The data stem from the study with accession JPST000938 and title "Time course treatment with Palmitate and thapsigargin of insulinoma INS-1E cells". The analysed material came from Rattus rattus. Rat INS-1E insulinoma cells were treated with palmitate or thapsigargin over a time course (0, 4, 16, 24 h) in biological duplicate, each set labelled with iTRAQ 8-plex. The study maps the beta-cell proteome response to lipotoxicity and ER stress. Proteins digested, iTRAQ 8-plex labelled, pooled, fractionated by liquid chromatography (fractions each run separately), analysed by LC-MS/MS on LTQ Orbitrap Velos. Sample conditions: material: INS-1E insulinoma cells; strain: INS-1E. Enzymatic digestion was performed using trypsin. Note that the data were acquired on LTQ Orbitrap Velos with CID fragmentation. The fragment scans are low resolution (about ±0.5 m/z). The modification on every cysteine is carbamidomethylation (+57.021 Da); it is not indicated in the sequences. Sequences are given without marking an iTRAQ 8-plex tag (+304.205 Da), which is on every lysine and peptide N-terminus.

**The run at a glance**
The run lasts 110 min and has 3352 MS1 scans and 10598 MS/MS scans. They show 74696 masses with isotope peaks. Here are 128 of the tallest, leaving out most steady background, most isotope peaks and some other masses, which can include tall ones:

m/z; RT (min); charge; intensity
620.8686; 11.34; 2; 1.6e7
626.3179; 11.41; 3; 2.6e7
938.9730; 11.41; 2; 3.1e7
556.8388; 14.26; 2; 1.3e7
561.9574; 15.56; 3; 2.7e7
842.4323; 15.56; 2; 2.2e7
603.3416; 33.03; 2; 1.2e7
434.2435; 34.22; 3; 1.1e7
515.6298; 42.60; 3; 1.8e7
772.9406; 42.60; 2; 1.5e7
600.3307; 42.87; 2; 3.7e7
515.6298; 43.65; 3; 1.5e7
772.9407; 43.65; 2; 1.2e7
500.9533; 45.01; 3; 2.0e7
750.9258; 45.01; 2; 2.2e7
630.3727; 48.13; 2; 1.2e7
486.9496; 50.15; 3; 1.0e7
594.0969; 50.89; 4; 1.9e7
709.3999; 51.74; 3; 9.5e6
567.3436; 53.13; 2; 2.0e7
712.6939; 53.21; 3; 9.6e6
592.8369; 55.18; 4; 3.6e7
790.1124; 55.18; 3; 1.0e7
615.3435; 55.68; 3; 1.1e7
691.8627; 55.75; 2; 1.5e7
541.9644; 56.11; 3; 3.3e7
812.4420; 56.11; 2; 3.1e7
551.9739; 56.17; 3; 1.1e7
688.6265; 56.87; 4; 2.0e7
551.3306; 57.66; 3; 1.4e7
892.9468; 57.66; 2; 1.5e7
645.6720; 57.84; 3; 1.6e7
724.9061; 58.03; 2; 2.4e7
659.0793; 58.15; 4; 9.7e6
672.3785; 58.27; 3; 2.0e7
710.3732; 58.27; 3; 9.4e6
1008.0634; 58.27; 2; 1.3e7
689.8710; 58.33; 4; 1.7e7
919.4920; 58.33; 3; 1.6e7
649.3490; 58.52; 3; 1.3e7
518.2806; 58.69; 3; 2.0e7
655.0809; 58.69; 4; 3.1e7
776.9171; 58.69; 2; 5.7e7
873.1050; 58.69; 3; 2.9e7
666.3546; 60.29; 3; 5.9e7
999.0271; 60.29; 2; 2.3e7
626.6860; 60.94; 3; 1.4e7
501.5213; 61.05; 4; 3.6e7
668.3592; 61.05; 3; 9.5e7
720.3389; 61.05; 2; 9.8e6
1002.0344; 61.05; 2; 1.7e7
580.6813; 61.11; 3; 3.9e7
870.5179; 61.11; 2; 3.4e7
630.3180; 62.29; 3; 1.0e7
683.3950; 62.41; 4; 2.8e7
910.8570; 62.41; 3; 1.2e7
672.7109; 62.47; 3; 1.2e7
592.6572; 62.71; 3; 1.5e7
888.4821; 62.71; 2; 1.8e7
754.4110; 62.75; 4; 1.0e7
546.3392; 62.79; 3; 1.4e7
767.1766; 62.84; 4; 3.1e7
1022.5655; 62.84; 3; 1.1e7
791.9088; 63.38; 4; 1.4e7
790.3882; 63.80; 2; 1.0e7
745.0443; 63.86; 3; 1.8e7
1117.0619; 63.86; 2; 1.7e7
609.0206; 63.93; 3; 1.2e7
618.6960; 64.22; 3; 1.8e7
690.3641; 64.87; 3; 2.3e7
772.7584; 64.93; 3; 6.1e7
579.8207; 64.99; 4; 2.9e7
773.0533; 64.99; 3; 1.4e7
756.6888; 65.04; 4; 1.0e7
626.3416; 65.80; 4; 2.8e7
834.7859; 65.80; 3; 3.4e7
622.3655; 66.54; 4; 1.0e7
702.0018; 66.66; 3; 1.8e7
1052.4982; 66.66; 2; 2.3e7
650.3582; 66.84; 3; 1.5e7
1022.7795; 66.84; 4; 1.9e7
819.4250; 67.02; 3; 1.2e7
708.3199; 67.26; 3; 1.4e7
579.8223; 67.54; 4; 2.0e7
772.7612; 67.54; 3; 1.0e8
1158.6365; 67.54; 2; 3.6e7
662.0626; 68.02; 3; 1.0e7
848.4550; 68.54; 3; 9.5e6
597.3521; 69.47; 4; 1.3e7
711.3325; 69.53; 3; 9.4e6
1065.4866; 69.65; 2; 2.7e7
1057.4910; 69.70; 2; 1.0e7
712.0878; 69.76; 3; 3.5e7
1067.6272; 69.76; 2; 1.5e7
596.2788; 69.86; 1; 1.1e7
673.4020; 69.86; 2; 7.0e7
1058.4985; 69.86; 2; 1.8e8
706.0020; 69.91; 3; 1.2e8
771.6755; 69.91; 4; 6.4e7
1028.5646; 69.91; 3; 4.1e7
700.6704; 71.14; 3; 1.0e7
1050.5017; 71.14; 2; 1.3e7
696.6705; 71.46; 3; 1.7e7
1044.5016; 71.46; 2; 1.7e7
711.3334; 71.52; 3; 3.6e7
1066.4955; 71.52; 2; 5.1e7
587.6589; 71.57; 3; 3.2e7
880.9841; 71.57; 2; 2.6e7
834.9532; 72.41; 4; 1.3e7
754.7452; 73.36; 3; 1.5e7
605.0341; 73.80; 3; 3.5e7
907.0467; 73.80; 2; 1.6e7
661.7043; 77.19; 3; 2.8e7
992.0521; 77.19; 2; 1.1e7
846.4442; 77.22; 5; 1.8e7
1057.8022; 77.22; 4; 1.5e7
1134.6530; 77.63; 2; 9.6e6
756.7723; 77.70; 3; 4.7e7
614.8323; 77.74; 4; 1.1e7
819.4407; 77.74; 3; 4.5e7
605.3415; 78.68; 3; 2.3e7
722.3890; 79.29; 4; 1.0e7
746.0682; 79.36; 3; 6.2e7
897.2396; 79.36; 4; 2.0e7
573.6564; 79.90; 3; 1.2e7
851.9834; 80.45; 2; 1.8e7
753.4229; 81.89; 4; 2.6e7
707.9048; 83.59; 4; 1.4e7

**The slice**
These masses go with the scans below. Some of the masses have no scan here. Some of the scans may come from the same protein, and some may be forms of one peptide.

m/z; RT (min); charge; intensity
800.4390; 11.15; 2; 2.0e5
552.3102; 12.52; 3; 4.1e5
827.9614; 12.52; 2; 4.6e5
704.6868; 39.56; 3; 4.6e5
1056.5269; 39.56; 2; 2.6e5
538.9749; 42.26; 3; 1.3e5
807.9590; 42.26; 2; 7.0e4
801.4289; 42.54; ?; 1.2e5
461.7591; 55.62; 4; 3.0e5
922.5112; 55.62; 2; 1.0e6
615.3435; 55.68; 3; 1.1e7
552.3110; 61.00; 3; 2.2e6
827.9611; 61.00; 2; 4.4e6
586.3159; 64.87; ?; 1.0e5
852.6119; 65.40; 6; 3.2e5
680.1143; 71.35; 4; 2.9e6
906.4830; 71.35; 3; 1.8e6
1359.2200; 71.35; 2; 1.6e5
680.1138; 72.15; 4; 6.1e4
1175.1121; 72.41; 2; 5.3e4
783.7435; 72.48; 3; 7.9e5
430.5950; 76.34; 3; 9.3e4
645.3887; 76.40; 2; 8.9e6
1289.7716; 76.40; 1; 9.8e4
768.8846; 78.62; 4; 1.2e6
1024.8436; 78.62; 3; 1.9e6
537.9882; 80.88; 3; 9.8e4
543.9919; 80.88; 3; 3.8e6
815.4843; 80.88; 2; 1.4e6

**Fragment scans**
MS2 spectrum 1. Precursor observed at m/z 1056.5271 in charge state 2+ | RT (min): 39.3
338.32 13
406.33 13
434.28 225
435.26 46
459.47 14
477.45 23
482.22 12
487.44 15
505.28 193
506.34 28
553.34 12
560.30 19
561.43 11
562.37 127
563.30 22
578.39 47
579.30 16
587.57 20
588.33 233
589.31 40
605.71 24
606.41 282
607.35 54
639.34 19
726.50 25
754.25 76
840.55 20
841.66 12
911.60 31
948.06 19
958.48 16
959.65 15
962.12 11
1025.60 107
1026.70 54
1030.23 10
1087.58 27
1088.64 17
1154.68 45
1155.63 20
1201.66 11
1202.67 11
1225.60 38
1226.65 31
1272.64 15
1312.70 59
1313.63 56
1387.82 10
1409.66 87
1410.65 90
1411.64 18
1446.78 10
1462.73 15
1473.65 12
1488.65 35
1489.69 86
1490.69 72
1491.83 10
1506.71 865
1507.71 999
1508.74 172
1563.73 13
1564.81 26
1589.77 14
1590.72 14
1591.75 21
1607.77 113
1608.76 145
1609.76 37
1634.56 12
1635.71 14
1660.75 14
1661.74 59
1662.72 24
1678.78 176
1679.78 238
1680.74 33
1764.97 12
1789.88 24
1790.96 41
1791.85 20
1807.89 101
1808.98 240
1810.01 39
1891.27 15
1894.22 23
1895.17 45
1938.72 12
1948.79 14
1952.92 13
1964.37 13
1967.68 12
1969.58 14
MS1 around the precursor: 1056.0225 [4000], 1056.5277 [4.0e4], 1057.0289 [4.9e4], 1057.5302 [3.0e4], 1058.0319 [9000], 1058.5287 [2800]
First choice: EATPPSAENANSSTLYR (near certain)
Protein: Serine/threonine-protein kinase PAK 3 (Pak3, Q62829, Rattus norvegicus)
Identified fragments:
| m/z | ion |
|---|---|
| 434.28 | b1+ |
| 435.26 | b1+ iso1 |
| 505.28 | b2+ |
| 506.34 | b2+ iso1 |
| 578.39 | a3+ |
| 588.33 | b3-H2O+ |
| 606.41 | b3+ |
| 607.35 | b3+ iso1 |
| 639.34 | y5+ |
| 726.50 | y6+ |
| 840.55 | y7+ |
| 841.66 | y7+ iso1 |
| 911.60 | y8+ |
| 1025.60 | y9+ |
| 1026.70 | y9+ iso1 |
| 1087.58 | b8+ |
| 1088.64 | b8+ iso1 |
| 1154.68 | y10+ |
| 1155.63 | y10+ iso1 |
| 1225.60 | y11+ |
| 1226.65 | y11+ iso1 |
| 1272.64 | b10+ |
| 1312.70 | y12+ |
| 1313.63 | y12+ iso1 |
| 1409.66 | y13+ |
| 1410.65 | y13+ iso1 |
| 1488.65 | y14-H2O+ |
| 1489.69 | y14-NH3+ |
| 1490.69 | y14-NH3+ iso1 |
| 1506.71 | y14+ |
| 1507.71 | y14+ iso1 |
| 1607.77 | y15+ |
| 1678.78 | y16+ |

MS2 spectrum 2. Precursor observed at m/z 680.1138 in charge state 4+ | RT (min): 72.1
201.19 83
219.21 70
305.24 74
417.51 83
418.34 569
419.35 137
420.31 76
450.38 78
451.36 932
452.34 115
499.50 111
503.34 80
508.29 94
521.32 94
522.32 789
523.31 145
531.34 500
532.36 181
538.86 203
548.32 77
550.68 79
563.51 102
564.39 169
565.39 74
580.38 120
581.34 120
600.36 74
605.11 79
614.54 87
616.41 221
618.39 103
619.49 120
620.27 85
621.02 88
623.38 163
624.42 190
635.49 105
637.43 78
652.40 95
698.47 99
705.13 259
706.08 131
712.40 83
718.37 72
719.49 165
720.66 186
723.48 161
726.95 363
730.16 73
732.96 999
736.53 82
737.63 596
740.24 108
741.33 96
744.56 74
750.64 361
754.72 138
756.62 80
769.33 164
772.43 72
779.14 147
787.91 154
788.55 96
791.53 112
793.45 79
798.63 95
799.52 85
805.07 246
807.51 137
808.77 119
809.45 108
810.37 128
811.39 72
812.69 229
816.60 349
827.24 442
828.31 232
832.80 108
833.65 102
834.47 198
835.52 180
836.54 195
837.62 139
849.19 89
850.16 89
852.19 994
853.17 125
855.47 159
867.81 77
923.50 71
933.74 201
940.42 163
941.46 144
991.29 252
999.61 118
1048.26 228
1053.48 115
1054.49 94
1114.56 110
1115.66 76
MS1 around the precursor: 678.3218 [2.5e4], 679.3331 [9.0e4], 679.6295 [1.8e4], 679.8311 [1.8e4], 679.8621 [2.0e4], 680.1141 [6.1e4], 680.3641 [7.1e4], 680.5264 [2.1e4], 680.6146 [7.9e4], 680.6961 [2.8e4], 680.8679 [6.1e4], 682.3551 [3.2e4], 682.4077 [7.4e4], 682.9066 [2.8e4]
First choice: FEPIHGDFLLTGAYDNTAK (near certain)
Protein: U4/U6 small nuclear ribonucleoprotein Prp4 (Prpf4, D4A7J8, Rattus norvegicus)
Identified fragments:
| m/z | ion |
|---|---|
| 451.36 | y1+ |
| 522.32 | y2+ |
| 523.31 | y2+ iso1 |
| 623.38 | y3+ |
| 624.42 | b8++ |
| 719.49 | y4-H2O+ |
| 737.63 | b10++ or y4+ |
| 787.91 | b11++ |
| 791.53 | b4+ |
| 809.45 | y12++ |
| 816.60 | b12++ |
| 834.47 | y5-H2O+ |
| 852.19 | b13++ |
| 933.74 | b14++ |
| 991.29 | b15++ |
| 1048.26 | b16++ |

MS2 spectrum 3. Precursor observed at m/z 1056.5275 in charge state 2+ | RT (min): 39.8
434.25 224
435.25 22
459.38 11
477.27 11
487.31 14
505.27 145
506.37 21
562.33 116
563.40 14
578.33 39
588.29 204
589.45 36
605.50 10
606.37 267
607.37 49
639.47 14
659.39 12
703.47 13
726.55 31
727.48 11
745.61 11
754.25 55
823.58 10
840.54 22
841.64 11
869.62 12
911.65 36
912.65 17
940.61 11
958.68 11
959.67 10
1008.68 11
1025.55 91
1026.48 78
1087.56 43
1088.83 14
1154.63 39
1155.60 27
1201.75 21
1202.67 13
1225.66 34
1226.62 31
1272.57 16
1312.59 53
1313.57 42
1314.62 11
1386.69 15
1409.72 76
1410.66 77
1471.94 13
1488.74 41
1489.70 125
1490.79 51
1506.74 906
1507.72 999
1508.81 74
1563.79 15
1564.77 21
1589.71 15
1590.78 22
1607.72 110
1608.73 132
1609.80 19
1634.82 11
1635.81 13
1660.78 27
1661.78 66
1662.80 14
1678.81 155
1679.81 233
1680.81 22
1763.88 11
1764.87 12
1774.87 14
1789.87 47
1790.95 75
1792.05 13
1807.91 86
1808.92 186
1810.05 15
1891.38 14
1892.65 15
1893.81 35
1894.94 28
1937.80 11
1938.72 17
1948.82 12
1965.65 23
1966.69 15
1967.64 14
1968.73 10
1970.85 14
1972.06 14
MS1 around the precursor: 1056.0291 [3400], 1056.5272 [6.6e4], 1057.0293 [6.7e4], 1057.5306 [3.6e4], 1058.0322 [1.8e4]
Same precursor as scan 1 and at about the same time. Shared peaks include that scan's y9+, y10+, y11+, y12+, y13+, y14+, y15+ and y16+.
First choice: EATPPSAENANSSTLYR (near certain)
Protein: Serine/threonine-protein kinase PAK 3 (Pak3, Q62829, Rattus norvegicus)
Identified fragments:
| m/z | ion |
|---|---|
| 434.25 | b1+ |
| 435.25 | b1+ iso1 |
| 505.27 | b2+ |
| 506.37 | b2+ iso1 |
| 578.33 | a3+ |
| 588.29 | b3-H2O+ |
| 589.45 | b3-H2O+ iso1 |
| 606.37 | b3+ |
| 607.37 | b3+ iso1 |
| 726.55 | y6+ |
| 727.48 | y6+ iso1 |
| 840.54 | y7+ |
| 841.64 | y7+ iso1 |
| 1025.55 | y9+ |
| 1087.56 | b8+ |
| 1154.63 | y10+ |
| 1155.60 | y10+ iso1 |
| 1201.75 | b9+ |
| 1202.67 | b9+ iso1 |
| 1225.66 | y11+ |
| 1226.62 | y11+ iso1 |
| 1312.59 | y12+ |
| 1313.57 | y12+ iso1 |
| 1386.69 | b11+ |
| 1409.72 | y13+ |
| 1410.66 | y13+ iso1 |
| 1488.74 | y14-H2O+ |
| 1489.70 | y14-NH3+ |
| 1490.79 | y14-NH3+ iso1 |
| 1506.74 | y14+ |
| 1507.72 | y14+ iso1 |
| 1590.78 | y15-NH3+ |
| 1607.72 | y15+ |
| 1608.73 | y15+ iso1 |
| 1660.78 | y16-H2O+ |
| 1678.81 | y16+ |
| 1774.87 | b15+ |

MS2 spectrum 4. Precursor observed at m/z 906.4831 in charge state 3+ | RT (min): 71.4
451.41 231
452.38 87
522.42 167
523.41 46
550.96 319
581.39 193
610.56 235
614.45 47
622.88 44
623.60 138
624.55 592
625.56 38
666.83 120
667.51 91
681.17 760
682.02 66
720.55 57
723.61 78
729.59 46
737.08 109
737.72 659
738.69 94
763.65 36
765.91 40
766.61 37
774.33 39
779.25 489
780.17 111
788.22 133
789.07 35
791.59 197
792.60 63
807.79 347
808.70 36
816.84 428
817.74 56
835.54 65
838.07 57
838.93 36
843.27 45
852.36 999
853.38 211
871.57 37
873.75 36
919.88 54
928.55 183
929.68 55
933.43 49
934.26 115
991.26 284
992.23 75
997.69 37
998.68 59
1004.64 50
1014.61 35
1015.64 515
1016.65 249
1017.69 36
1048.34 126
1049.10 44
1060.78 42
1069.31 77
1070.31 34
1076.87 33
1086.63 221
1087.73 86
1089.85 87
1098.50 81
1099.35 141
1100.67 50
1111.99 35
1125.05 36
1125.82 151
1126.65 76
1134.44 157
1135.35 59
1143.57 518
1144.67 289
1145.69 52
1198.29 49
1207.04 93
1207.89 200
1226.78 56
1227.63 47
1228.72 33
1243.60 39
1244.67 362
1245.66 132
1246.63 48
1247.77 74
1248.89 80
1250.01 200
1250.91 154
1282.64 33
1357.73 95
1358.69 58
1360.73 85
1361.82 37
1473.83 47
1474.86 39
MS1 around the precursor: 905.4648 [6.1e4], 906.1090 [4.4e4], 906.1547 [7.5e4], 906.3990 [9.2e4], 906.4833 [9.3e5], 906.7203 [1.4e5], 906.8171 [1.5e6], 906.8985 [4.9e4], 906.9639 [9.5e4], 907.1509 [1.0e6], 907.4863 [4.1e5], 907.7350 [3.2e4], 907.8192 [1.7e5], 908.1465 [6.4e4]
The same neutral mass as scan 2, at another charge. Recurring here: that scan's b8++, b11++, b12++, b15++, b16++, y1+, y2+ and y3+.
First choice: FEPIHGDFLLTGAYDNTAK (near certain)
Protein: U4/U6 small nuclear ribonucleoprotein Prp4 (Prpf4, D4A7J8, Rattus norvegicus)
Identified fragments:
| m/z | ion |
|---|---|
| 451.41 | y1+ |
| 522.42 | y2+ |
| 523.41 | y2+ iso1 |
| 550.96 | b7++ |
| 581.39 | b2+ |
| 622.88 | y9++ |
| 623.60 | y3+ |
| 624.55 | b8++ |
| 681.17 | b9++ |
| 737.72 | b10++ |
| 779.25 | b11-H2O++ |
| 788.22 | b11++ |
| 791.59 | b4+ |
| 792.60 | b4+ iso1 |
| 807.79 | b12-H2O++ |
| 816.84 | b12++ |
| 835.54 | y5-NH3+ |
| 852.36 | b13++ or y5+ |
| 928.55 | b5+ |
| 929.68 | b5+ iso1 |
| 991.26 | b15++ |
| 1015.64 | y6+ |
| 1016.65 | y6+ iso1 |
| 1048.34 | b16++ |
| 1069.31 | y17++ |
| 1086.63 | y7+ |
| 1087.73 | y7+ iso1 |
| 1098.50 | b17++ |
| 1100.67 | b7+ |
| 1134.44 | b18++ |
| 1143.57 | y8+ |
| 1144.67 | y8+ iso1 |
| 1244.67 | y9+ |
| 1245.66 | y9+ iso1 |
| 1247.77 | b8+ |
| 1357.73 | y10+ |
| 1358.69 | y10+ iso1 |
| 1360.73 | b9+ |
| 1361.82 | b9+ iso1 |
| 1473.83 | b10+ |
| 1474.86 | b10+ iso1 |

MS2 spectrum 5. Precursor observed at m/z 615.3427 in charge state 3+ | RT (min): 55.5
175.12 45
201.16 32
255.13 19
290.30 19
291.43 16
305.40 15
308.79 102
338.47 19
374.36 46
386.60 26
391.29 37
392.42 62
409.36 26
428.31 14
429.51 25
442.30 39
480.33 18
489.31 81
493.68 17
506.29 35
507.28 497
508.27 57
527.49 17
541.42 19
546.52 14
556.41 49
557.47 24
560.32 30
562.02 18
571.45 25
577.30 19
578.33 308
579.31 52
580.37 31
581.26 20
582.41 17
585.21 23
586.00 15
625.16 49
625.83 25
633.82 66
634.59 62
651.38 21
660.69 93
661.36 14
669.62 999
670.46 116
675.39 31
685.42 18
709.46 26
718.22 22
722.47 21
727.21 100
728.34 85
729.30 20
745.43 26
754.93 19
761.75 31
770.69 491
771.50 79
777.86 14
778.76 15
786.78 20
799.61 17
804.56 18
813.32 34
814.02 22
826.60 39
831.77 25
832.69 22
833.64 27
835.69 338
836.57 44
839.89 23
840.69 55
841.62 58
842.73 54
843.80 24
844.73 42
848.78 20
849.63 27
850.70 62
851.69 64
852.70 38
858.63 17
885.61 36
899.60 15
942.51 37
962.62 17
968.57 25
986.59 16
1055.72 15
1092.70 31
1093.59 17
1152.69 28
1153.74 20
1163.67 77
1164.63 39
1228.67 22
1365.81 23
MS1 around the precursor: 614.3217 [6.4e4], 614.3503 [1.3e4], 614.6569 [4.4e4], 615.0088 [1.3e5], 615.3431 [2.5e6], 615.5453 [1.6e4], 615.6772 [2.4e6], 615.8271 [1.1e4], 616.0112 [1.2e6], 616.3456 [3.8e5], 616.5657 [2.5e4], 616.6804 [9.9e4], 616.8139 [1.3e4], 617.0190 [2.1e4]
First choice: SDAPPLTLEGIRDR (near certain)
Protein: Acyl carrier protein (Ndufab1, A6I8V9, Rattus norvegicus)
Identified fragments:
| m/z | ion |
|---|---|
| 175.12 | y1+ |
| 308.79 | y5++ |
| 392.42 | b1+ |
| 489.31 | b2-H2O+ |
| 507.28 | b2+ |
| 508.27 | b2+ iso1 |
| 560.32 | b3-H2O+ |
| 578.33 | b3+ |
| 579.31 | b3+ iso1 |
| 660.69 | y12-H2O++ |
| 669.62 | y12++ |
| 675.39 | b4+ |
| 727.21 | y13++ |
| 745.43 | y6+ |
| 835.69 | b13++ |
| 885.61 | b6+ |
| 968.57 | b7-H2O+ |
| 986.59 | b7+ |
| 1228.67 | b9+ |

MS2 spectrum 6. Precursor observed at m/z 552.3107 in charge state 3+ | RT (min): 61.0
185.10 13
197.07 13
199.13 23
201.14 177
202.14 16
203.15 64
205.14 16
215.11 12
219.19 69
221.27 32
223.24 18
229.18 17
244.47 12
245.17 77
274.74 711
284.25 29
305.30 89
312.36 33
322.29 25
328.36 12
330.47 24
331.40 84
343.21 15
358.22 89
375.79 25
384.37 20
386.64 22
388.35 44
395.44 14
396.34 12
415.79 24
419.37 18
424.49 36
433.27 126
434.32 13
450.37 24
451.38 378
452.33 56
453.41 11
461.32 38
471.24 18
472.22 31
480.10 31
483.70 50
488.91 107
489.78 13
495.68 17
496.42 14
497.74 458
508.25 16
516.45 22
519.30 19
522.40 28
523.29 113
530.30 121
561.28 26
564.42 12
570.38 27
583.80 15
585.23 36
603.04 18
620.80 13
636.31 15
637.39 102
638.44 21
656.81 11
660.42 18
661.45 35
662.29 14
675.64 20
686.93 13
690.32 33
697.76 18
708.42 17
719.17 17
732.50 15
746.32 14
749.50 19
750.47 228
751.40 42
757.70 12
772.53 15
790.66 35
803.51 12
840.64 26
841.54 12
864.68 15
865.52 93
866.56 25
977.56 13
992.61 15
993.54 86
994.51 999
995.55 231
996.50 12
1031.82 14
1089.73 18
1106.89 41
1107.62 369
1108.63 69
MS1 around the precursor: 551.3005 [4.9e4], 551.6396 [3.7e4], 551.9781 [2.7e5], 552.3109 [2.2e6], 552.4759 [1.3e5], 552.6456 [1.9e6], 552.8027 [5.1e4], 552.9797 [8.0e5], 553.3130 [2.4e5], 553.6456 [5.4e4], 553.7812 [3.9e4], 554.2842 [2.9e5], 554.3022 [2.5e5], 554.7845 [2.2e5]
First choice: W(+31.99)NLDELPK (very likely)
Protein: Probable ATP-dependent RNA helicase DDX5 (Ddx5, A0A8I6G4Y3, Rattus norvegicus)
Identified fragments:
| m/z | ion |
|---|---|
| 274.74 | y2++ |
| 331.40 | y3++ |
| 433.27 | b4++ or y1-H2O+ |
| 451.38 | y1+ |
| 452.33 | y1+ iso1 |
| 488.91 | b5-H2O++ |
| 497.74 | b5++ |
| 523.29 | b1+ |
| 637.39 | b2+ |
| 638.44 | b2+ iso1 |
| 661.45 | y3+ |
| 662.29 | y3+ iso1 |
| 750.47 | b3+ |
| 751.40 | b3+ iso1 |
| 790.66 | y4+ |
| 865.52 | b4+ |
| 866.56 | b4+ iso1 |
| 994.51 | b5+ |
| 995.55 | b5+ iso1 |
| 1107.62 | b6+ |
| 1108.63 | b6+ iso1 |

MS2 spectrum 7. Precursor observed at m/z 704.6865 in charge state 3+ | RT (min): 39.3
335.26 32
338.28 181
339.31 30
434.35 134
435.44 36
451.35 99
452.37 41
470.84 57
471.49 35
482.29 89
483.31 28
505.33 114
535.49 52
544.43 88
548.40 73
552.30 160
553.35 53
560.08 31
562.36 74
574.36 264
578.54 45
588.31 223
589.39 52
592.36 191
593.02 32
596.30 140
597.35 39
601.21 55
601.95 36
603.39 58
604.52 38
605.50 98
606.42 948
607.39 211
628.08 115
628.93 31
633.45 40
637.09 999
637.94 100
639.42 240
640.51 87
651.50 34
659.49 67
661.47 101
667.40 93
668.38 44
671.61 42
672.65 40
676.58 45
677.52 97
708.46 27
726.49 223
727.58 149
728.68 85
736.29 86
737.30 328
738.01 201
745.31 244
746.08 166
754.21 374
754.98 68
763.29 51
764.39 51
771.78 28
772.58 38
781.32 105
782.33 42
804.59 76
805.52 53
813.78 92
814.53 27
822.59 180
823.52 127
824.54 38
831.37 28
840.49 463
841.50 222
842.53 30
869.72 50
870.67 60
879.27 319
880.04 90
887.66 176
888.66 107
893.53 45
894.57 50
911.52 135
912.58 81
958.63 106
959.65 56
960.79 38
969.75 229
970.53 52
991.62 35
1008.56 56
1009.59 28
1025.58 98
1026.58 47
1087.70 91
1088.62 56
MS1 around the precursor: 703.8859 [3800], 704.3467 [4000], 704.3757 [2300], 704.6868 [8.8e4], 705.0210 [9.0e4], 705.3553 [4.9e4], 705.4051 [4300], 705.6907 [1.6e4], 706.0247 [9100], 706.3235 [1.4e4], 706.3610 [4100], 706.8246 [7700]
The same neutral mass as scan 1, at another charge and at about the same time. The peaks in common include that scan's b2+, b3+, b8+, y5+, y6+, y7+, y8+ and y9+.
First choice: EATPPSAENANSSTLYR (near certain)
Protein: Serine/threonine-protein kinase PAK 3 (Pak3, Q62829, Rattus norvegicus)
Identified fragments:
| m/z | ion |
|---|---|
| 338.28 | y2+ |
| 434.35 | b1+ |
| 435.44 | b1+ iso1 |
| 451.35 | y3+ |
| 452.37 | y3+ iso1 |
| 505.33 | b2+ |
| 544.43 | b8++ |
| 552.30 | y4+ |
| 553.35 | y4+ iso1 |
| 592.36 | b9-H2O++ |
| 606.42 | b3+ |
| 607.39 | b3+ iso1 |
| 628.08 | b10-H2O++ |
| 637.09 | b10++ |
| 639.42 | y5+ |
| 640.51 | y5+ iso1 |
| 708.46 | y6-H2O+ |
| 726.49 | y6+ |
| 737.30 | b12++ |
| 754.21 | y14++ |
| 804.59 | y15++ |
| 840.49 | y7+ |
| 841.50 | y7+ iso1 |
| 879.27 | b15-H2O++ |
| 911.52 | y8+ |
| 912.58 | y8+ iso1 |
| 958.63 | b7+ |
| 959.65 | b7+ iso1 |
| 969.75 | b16++ |
| 1025.58 | y9+ |
| 1026.58 | y9+ iso1 |
| 1087.70 | b8+ |
| 1088.62 | b8+ iso1 |

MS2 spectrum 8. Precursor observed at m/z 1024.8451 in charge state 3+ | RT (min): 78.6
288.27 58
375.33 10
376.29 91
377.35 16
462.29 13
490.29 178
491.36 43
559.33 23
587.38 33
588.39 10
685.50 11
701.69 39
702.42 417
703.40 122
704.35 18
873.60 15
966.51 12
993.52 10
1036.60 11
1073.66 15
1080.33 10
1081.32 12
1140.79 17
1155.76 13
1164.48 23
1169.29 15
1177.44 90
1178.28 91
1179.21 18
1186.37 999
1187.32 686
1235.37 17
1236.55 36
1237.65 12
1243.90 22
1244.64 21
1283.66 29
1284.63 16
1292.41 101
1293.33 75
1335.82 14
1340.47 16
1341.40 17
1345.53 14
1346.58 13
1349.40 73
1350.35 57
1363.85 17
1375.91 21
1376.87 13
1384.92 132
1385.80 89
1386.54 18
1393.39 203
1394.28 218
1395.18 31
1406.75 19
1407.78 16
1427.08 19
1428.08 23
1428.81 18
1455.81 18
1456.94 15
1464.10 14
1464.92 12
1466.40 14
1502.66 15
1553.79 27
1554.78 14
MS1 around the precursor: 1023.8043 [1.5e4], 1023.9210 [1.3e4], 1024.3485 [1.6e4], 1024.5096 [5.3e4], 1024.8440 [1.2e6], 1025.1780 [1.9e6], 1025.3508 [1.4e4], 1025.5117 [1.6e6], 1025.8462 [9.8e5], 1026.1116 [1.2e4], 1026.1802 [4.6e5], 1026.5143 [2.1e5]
First choice: ANPDPNCCLGVFGLSLYTTERDLR (very likely)
Protein: Transformer-2 protein homolog beta (Tra2b, P62997, Rattus norvegicus)
Identified fragments:
| m/z | ion |
|---|---|
| 288.27 | y2+ |
| 376.29 | b1+ |
| 377.35 | b1+ iso1 |
| 490.29 | b2+ |
| 491.36 | b2+ iso1 |
| 559.33 | y4+ |
| 587.38 | b3+ |
| 588.39 | b3+ iso1 |
| 702.42 | b4+ |
| 703.40 | b4+ iso1 |
| 1177.44 | y20-H2O++ or y20-NH3++ |
| 1186.37 | y20++ |
| 1243.90 | y21++ |
| 1292.41 | y22++ |
| 1349.40 | y23++ |
| 1384.92 | b22-NH3++ |
| 1393.39 | b22++ |
| 1553.79 | y13-NH3+ |
| 1554.78 | y13-NH3+ iso1 |

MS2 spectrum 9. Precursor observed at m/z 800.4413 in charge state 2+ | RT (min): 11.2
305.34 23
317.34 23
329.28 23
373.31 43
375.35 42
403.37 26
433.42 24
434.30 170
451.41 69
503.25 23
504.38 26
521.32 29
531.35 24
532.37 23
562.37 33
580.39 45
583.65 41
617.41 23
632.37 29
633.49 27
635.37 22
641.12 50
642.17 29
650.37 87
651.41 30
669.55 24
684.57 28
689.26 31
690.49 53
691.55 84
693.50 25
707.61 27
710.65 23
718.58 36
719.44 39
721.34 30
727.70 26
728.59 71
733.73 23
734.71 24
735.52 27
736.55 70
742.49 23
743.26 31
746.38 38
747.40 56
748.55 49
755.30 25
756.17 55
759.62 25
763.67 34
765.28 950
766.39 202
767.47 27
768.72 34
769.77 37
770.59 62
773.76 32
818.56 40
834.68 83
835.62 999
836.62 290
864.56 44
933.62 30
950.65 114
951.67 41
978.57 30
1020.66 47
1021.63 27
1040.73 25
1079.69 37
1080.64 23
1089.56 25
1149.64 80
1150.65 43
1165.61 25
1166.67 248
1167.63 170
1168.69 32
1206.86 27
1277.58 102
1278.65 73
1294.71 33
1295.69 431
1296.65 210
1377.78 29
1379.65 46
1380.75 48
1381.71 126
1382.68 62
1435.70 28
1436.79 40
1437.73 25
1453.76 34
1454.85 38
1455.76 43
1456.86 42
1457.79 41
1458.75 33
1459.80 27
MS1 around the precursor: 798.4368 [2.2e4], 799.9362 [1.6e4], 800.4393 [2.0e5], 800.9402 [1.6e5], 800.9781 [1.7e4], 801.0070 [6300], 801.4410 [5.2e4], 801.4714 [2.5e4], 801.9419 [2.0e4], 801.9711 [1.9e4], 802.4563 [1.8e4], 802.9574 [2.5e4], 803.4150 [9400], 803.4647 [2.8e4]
First choice: ESEDVREK (near certain)
Protein: A-kinase anchor protein 12 (Akap12, Q5QD51, Rattus norvegicus)
Identified fragments:
| m/z | ion |
|---|---|
| 433.42 | y1-H2O+ |
| 434.30 | b1+ |
| 451.41 | y1+ |
| 503.25 | b2-H2O+ |
| 521.32 | b2+ |
| 562.37 | y2-H2O+ |
| 580.39 | y2+ |
| 632.37 | b3-H2O+ |
| 650.37 | b3+ |
| 651.41 | b3+ iso1 |
| 718.58 | y3-H2O+ |
| 736.55 | y3+ |
| 747.40 | b4-H2O+ |
| 765.28 | b4+ |
| 766.39 | b4+ iso1 |
| 818.56 | y4-NH3+ |
| 835.62 | y4+ |
| 836.62 | y4+ iso1 |
| 864.56 | b5+ |
| 933.62 | y5-NH3+ |
| 950.65 | y5+ |
| 951.67 | y5+ iso1 |
| 1020.66 | b6+ |
| 1021.63 | b6+ iso1 |
| 1079.69 | y6+ |
| 1080.64 | y6+ iso1 |
| 1149.64 | b7+ |
| 1150.65 | b7+ iso1 |
| 1166.67 | y7+ |
| 1167.63 | y7+ iso1 |

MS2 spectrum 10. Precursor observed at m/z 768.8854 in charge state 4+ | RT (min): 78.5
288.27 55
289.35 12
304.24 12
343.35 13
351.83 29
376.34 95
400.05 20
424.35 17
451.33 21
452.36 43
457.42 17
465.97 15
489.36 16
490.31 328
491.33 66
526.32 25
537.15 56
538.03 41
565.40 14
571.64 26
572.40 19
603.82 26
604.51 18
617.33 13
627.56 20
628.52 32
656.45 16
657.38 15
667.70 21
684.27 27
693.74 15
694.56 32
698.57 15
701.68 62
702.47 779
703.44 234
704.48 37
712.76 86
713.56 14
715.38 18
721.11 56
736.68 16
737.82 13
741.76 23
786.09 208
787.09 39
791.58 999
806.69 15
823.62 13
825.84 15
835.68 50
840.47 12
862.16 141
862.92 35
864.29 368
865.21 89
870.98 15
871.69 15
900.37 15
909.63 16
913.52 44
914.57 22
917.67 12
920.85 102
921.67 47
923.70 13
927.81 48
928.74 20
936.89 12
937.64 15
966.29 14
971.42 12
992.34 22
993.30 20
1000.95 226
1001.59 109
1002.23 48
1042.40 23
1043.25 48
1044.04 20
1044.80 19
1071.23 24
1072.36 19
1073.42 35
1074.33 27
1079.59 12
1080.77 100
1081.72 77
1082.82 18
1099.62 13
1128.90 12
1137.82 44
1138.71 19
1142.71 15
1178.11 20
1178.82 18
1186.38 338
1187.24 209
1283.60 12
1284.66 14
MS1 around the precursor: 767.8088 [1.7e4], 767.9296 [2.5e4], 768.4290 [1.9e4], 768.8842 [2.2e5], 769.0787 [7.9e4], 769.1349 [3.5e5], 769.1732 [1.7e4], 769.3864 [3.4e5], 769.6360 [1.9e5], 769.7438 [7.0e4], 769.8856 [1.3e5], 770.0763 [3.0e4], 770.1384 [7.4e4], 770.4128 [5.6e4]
The same neutral mass as scan 8, in a different charge state and at about the same time. Shared peaks include scan 8's b1+, b2+, b4+, y2+ and y20++.
First choice: ANPDPNCCLGVFGLSLYTTERDLR (near certain)
Protein: Transformer-2 protein homolog beta (Tra2b, P62997, Rattus norvegicus)
Identified fragments:
| m/z | ion |
|---|---|
| 288.27 | y2+ |
| 376.34 | b1+ |
| 490.31 | b2+ |
| 491.33 | b2+ iso1 |
| 627.56 | y10++ |
| 702.47 | b4+ |
| 703.44 | b4+ iso1 |
| 712.76 | y12++ |
| 786.09 | y13++ |
| 835.68 | y14++ |
| 862.16 | y22+++ |
| 864.29 | y15++ |
| 913.52 | b6+ |
| 914.57 | b6+ iso1 |
| 920.85 | y16++ |
| 1000.95 | y17++ |
| 1001.59 | b16-H2O++ |
| 1073.42 | b7+ |
| 1074.33 | b7+ iso1 |
| 1080.77 | y18++ |
| 1137.82 | y19++ |
| 1186.38 | y20++ |

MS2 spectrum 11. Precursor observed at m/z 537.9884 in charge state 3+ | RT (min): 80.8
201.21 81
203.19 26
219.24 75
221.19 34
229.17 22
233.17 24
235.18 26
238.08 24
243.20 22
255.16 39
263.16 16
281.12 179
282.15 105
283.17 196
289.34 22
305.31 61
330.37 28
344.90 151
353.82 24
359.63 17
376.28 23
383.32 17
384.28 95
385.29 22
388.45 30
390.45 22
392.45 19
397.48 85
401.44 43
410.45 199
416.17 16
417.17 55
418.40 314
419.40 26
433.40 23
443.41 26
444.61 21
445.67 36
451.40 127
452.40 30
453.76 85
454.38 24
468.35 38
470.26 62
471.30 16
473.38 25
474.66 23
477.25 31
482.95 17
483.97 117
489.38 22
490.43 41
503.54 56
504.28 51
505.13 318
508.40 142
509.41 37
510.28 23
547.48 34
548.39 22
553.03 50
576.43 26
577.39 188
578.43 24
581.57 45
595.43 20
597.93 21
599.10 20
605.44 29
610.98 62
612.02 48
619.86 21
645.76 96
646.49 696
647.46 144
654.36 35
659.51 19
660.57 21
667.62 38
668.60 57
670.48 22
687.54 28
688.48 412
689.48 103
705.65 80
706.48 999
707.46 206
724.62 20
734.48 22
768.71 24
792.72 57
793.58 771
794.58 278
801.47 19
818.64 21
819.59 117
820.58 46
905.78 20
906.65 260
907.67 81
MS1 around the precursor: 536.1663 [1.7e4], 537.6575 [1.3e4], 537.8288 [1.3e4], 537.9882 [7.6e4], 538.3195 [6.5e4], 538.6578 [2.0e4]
First choice: LIDFLE(-18.01)SGK (toss-up); alternatively LIDFLES(-18.01)GK (long shot)
Protein: a variant or close relative of Probable ATP-dependent RNA helicase DDX5 (Ddx5, A0A8I6G4Y3, Rattus norvegicus)
Identified fragments for the first candidate:
| m/z | ion |
|---|---|
| 344.90 | y4-H2O++ |
| 353.82 | y4++ |
| 397.48 | b4++ |
| 410.45 | y5++ |
| 418.40 | b1+ |
| 419.40 | b1+ iso1 |
| 433.40 | y1-H2O+ |
| 451.40 | y1+ |
| 452.40 | y1+ iso1 |
| 453.76 | b5++ |
| 483.97 | y6++ |
| 490.43 | y2-H2O+ |
| 508.40 | y2+ |
| 577.39 | y3-H2O+ |
| 595.43 | y3+ |
| 597.93 | y8++ |
| 646.49 | b3+ |
| 647.46 | b3+ iso1 |
| 706.48 | y4+ |
| 707.46 | y4+ iso1 |
| 793.58 | b4+ |
| 794.58 | b4+ iso1 |
| 819.59 | y5+ |
| 820.58 | y5+ iso1 |
| 906.65 | b5+ |
| 907.67 | b5+ iso1 |

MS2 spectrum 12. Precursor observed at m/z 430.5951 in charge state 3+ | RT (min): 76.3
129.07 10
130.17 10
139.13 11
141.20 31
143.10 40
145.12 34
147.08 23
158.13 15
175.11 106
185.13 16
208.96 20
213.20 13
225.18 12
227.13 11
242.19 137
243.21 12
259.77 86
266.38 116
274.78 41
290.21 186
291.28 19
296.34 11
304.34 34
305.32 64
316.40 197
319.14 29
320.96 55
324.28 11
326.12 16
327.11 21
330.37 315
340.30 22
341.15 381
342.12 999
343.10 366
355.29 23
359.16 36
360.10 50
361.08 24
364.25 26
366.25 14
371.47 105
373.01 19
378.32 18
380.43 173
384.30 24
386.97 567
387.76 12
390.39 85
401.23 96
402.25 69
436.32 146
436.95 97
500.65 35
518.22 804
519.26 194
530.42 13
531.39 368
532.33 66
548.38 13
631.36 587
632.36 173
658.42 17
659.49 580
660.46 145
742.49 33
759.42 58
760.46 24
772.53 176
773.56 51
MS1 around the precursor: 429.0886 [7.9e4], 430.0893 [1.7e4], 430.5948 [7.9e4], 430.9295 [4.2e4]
First choice: LLQLVEDR (near certain)
Protein: Probable ATP-dependent RNA helicase DDX5 (Ddx5, A0A8I6G4Y3, Rattus norvegicus)
Identified fragments:
| m/z | ion |
|---|---|
| 175.11 | y1+ |
| 259.77 | y4++ |
| 266.38 | b2++ |
| 290.21 | y2+ |
| 316.40 | y5++ |
| 330.37 | b3++ |
| 380.43 | y6++ |
| 386.97 | b4++ |
| 390.39 | a1+ |
| 401.23 | y3-H2O+ |
| 436.32 | b5++ |
| 436.95 | y7++ |
| 518.22 | y4+ |
| 519.26 | y4+ iso1 |
| 531.39 | b2+ |
| 532.33 | b2+ iso1 |
| 631.36 | y5+ |
| 632.36 | y5+ iso1 |
| 659.49 | b3+ |
| 660.46 | b3+ iso1 |
| 759.42 | y6+ |
| 760.46 | y6+ iso1 |
| 772.53 | b4+ |
| 773.56 | b4+ iso1 |

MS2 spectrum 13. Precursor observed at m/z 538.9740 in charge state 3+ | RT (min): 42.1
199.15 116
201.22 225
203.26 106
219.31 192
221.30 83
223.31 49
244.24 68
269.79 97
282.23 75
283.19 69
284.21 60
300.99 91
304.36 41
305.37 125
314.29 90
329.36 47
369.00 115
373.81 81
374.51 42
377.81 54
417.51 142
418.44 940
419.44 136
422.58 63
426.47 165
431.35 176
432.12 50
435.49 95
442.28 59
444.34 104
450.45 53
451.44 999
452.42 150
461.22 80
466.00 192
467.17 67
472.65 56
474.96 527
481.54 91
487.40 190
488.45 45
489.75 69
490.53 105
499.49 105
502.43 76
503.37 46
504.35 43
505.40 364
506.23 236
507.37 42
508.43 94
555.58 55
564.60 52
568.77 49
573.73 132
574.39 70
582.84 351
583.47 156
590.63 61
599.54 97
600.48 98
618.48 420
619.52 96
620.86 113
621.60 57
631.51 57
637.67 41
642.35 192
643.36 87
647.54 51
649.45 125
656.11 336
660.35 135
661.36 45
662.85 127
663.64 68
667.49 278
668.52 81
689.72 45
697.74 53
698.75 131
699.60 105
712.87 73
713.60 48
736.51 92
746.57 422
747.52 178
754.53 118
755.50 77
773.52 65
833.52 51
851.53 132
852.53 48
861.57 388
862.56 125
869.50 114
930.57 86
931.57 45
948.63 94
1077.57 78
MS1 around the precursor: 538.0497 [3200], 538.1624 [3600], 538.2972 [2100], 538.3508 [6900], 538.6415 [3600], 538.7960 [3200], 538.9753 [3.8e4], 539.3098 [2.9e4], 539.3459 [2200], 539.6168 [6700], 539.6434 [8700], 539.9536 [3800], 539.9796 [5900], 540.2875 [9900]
First choice: LSLQDSESK (near certain)
Protein: Bromodomain adjacent to zinc finger domain protein 1A (Baz1a, F1M4U9, Rattus norvegicus)
Identified fragments:
| m/z | ion |
|---|---|
| 269.79 | y2++ |
| 373.81 | b4++ |
| 377.81 | y4++ |
| 418.44 | b1+ |
| 419.44 | b1+ iso1 |
| 431.35 | b5++ |
| 435.49 | y5++ |
| 451.44 | y1+ |
| 452.42 | y1+ iso1 |
| 466.00 | b6-H2O++ |
| 474.96 | b6++ |
| 487.40 | b2-H2O+ |
| 488.45 | b2-H2O+ iso1 |
| 499.49 | y6++ |
| 505.40 | b2+ |
| 582.84 | b8++ |
| 599.54 | y8++ |
| 600.48 | b3-H2O+ |
| 618.48 | b3+ |
| 619.52 | b3+ iso1 |
| 649.45 | y3-H2O+ |
| 667.49 | y3+ |
| 668.52 | y3+ iso1 |
| 736.51 | y4-H2O+ |
| 746.57 | b4+ |
| 747.52 | b4+ iso1 |
| 754.53 | y4+ |
| 851.53 | y5-H2O+ |
| 861.57 | b5+ |
| 862.56 | b5+ iso1 |
| 869.50 | y5+ |
| 930.57 | b6-H2O+ |
| 948.63 | b6+ |
| 1077.57 | b7+ |

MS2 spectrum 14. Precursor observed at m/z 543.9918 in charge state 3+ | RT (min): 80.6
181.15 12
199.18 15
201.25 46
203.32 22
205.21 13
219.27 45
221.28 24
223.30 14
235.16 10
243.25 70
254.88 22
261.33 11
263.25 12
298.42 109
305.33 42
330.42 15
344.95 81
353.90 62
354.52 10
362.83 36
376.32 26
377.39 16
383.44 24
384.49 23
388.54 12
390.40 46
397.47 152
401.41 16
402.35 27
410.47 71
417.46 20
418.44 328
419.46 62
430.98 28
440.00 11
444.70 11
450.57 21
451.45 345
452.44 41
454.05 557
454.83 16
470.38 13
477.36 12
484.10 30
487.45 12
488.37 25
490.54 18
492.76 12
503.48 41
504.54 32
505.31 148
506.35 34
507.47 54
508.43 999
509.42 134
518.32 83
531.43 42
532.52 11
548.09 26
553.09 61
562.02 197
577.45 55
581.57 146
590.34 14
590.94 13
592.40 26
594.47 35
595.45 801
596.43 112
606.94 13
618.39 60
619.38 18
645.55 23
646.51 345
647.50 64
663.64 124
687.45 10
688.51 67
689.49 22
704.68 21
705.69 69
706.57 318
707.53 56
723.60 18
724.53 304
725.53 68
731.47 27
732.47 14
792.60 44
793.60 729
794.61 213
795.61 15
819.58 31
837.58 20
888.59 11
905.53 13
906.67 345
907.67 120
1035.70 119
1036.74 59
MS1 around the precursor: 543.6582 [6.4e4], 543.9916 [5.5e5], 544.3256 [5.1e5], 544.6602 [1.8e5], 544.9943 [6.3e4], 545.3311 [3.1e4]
First choice: LIDFLESGK (near certain)
Protein: a variant or close relative of Probable ATP-dependent RNA helicase DDX5 (Ddx5, A0A8I6G4Y3, Rattus norvegicus)
Identified fragments:
| m/z | ion |
|---|---|
| 298.42 | y3++ |
| 362.83 | y4++ |
| 390.40 | a1+ |
| 397.47 | b4++ |
| 418.44 | b1+ |
| 451.45 | y1+ |
| 452.44 | y1+ iso1 |
| 454.05 | b5++ |
| 503.48 | a2+ |
| 508.43 | y2+ |
| 509.42 | y2+ iso1 |
| 518.32 | b6++ |
| 531.43 | b2+ |
| 532.52 | b2+ iso1 |
| 562.02 | b7++ |
| 577.45 | y3-H2O+ |
| 581.57 | b8-H2O++ |
| 595.45 | y3+ |
| 596.43 | y3+ iso1 |
| 646.51 | b3+ |
| 647.50 | b3+ iso1 |
| 724.53 | y4+ |
| 725.53 | y4+ iso1 |
| 793.60 | b4+ |
| 794.61 | b4+ iso1 |
| 819.58 | y5-H2O+ |
| 837.58 | y5+ |
| 906.67 | b5+ |
| 907.67 | b5+ iso1 |
| 1035.70 | b6+ |
| 1036.74 | b6+ iso1 |

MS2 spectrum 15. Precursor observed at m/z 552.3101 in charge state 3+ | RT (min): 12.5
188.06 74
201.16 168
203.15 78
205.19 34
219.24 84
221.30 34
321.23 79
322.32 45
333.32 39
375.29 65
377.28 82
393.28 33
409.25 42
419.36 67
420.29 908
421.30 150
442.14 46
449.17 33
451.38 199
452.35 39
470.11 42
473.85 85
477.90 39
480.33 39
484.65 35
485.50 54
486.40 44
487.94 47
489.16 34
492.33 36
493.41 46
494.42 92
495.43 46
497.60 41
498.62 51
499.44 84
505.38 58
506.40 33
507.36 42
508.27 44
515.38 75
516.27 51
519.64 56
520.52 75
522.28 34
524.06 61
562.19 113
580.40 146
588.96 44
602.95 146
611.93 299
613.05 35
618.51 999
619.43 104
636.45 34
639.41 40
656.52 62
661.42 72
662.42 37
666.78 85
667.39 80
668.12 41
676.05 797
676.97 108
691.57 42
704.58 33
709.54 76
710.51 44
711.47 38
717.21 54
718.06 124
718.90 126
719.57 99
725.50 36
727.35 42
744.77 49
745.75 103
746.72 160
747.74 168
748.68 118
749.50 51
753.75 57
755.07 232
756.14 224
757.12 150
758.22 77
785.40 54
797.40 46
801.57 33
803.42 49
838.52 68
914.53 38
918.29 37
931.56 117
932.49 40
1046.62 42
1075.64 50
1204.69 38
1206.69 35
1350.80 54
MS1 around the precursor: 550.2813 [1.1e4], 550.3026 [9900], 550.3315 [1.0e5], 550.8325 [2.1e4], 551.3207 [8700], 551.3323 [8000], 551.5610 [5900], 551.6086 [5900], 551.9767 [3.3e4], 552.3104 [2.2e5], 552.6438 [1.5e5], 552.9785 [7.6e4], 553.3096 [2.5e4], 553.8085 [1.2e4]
First choice: DIQREEEK (near certain)
Protein: Charged multivesicular body protein 3 (Chmp3, Q8CGS4, Rattus norvegicus)
Identified fragments:
| m/z | ion |
|---|---|
| 409.25 | b4++ |
| 420.29 | b1+ |
| 421.30 | b1+ iso1 |
| 451.38 | y1+ |
| 452.35 | y1+ iso1 |
| 473.85 | b5++ |
| 505.38 | a2+ |
| 515.38 | b2-H2O+ |
| 562.19 | y6++ |
| 580.40 | y2+ |
| 602.95 | b7++ |
| 618.51 | y7++ |
| 661.42 | b3+ |
| 662.42 | b3+ iso1 |
| 709.54 | y3+ |
| 710.51 | y3+ iso1 |
| 838.52 | y4+ |
| 1075.64 | b6+ |
| 1204.69 | b7+ |

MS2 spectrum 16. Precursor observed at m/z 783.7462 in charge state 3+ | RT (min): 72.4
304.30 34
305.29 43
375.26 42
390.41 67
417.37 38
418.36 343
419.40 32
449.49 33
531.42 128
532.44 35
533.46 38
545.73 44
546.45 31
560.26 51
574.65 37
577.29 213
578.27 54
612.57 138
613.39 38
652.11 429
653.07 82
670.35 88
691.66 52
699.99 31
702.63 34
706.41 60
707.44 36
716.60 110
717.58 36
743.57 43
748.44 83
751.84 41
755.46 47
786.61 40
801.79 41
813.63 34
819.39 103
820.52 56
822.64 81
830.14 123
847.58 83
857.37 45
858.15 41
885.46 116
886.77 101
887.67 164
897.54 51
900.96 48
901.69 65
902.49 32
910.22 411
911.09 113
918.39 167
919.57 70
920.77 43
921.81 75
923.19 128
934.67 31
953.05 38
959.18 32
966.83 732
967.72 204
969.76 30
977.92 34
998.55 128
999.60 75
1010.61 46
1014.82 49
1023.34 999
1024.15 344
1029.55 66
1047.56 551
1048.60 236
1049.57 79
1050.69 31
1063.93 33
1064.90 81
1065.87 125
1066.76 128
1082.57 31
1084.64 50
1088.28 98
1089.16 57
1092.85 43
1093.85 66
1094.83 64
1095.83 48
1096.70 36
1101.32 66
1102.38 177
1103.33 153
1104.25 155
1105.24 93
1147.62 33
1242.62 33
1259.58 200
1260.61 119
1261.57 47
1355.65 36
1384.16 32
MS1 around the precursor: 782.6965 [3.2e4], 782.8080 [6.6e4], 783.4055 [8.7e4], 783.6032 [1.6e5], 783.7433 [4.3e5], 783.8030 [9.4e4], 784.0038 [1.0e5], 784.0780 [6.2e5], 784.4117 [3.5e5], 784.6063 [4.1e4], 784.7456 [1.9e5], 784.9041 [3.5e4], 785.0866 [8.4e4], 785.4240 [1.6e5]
First choice: LICGVSRPDEVLECIER (near certain)
Protein: Queuine tRNA-ribosyltransferase accessory subunit 2 (Qtrt2, A0A1W2Q6P4, Rattus norvegicus)
Identified fragments:
| m/z | ion |
|---|---|
| 304.30 | y2+ |
| 390.41 | a1+ |
| 417.37 | y3+ |
| 418.36 | b1+ |
| 419.40 | b1+ iso1 |
| 531.42 | b2+ |
| 532.44 | b2+ iso1 |
| 560.26 | y4-NH3+ |
| 577.29 | y4+ |
| 578.27 | y4+ iso1 |
| 652.11 | b9++ |
| 706.41 | y5+ |
| 716.60 | b10++ |
| 748.44 | b4+ |
| 819.39 | y6+ |
| 820.52 | y6+ iso1 |
| 822.64 | b12++ |
| 830.14 | y14++ |
| 847.58 | b5+ |
| 910.22 | y15++ |
| 918.39 | y7+ |
| 919.57 | y7+ iso1 |
| 934.67 | b6+ |
| 966.83 | y16++ or b14++ |
| 1023.34 | b15++ |
| 1029.55 | y8-H2O+ |
| 1047.56 | y8+ |
| 1048.60 | y8+ iso1 |
| 1088.28 | b16++ |
| 1259.58 | y10+ |
| 1260.61 | y10+ iso1 |

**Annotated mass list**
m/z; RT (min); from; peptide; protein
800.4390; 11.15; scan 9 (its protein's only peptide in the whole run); ESEDVREK; Akap12 (rests on one peptide)
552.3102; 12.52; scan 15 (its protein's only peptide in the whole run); DIQREEEK; Chmp3 (rests on one peptide)
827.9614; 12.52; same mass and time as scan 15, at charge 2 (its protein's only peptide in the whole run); DIQREEEK; Chmp3 (rests on one peptide)
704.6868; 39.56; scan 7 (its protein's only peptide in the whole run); EATPPSAENANSSTLYR; Pak3 (rests on one peptide)
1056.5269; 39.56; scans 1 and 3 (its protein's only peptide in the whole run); EATPPSAENANSSTLYR; Pak3 (rests on one peptide)
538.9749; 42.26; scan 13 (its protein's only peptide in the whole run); LSLQDSESK; Baz1a (rests on one peptide)
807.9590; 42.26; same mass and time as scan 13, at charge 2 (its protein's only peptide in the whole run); LSLQDSESK; Baz1a (rests on one peptide)
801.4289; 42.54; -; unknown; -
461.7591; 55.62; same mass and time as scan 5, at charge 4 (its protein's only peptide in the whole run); SDAPPLTLEGIRDR; Ndufab1 (rests on one peptide)
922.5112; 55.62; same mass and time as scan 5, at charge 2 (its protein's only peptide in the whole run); SDAPPLTLEGIRDR; Ndufab1 (rests on one peptide)
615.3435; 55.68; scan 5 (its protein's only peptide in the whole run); SDAPPLTLEGIRDR; Ndufab1 (rests on one peptide)
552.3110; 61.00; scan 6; W(+31.99)NLDELPK; Ddx5
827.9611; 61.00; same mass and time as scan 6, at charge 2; W(+31.99)NLDELPK; Ddx5
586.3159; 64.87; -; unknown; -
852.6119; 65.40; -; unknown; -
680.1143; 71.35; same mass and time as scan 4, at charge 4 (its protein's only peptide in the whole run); FEPIHGDFLLTGAYDNTAK; Prpf4 (rests on one peptide)
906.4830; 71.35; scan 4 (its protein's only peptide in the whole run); FEPIHGDFLLTGAYDNTAK; Prpf4 (rests on one peptide)
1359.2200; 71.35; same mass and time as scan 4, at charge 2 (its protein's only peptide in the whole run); FEPIHGDFLLTGAYDNTAK; Prpf4 (rests on one peptide)
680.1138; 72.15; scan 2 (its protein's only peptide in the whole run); FEPIHGDFLLTGAYDNTAK; Prpf4 (rests on one peptide)
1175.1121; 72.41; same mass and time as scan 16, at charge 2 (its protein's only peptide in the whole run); LICGVSRPDEVLECIER; Qtrt2 (rests on one peptide)
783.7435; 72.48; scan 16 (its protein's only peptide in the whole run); LICGVSRPDEVLECIER; Qtrt2 (rests on one peptide)
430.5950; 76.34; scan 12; LLQLVEDR; Ddx5
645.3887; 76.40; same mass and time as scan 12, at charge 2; LLQLVEDR; Ddx5
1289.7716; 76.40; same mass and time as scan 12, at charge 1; LLQLVEDR; Ddx5
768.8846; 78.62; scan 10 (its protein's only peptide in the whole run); ANPDPNCCLGVFGLSLYTTERDLR; Tra2b (rests on one peptide)
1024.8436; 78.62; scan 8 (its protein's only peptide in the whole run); ANPDPNCCLGVFGLSLYTTERDLR; Tra2b (rests on one peptide)
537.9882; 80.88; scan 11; LIDFLE(-18.01)SGK (site uncertain); a variant or close relative of Ddx5
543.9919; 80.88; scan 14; LIDFLESGK; a variant or close relative of Ddx5
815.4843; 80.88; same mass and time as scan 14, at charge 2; LIDFLESGK; a variant or close relative of Ddx5

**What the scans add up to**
- Scans 6, 11, 12 and 14: 3 peptides of Probable ATP-dependent RNA helicase DDX5 (Ddx5, A0A8I6G4Y3, Rattus norvegicus) or of its close relatives.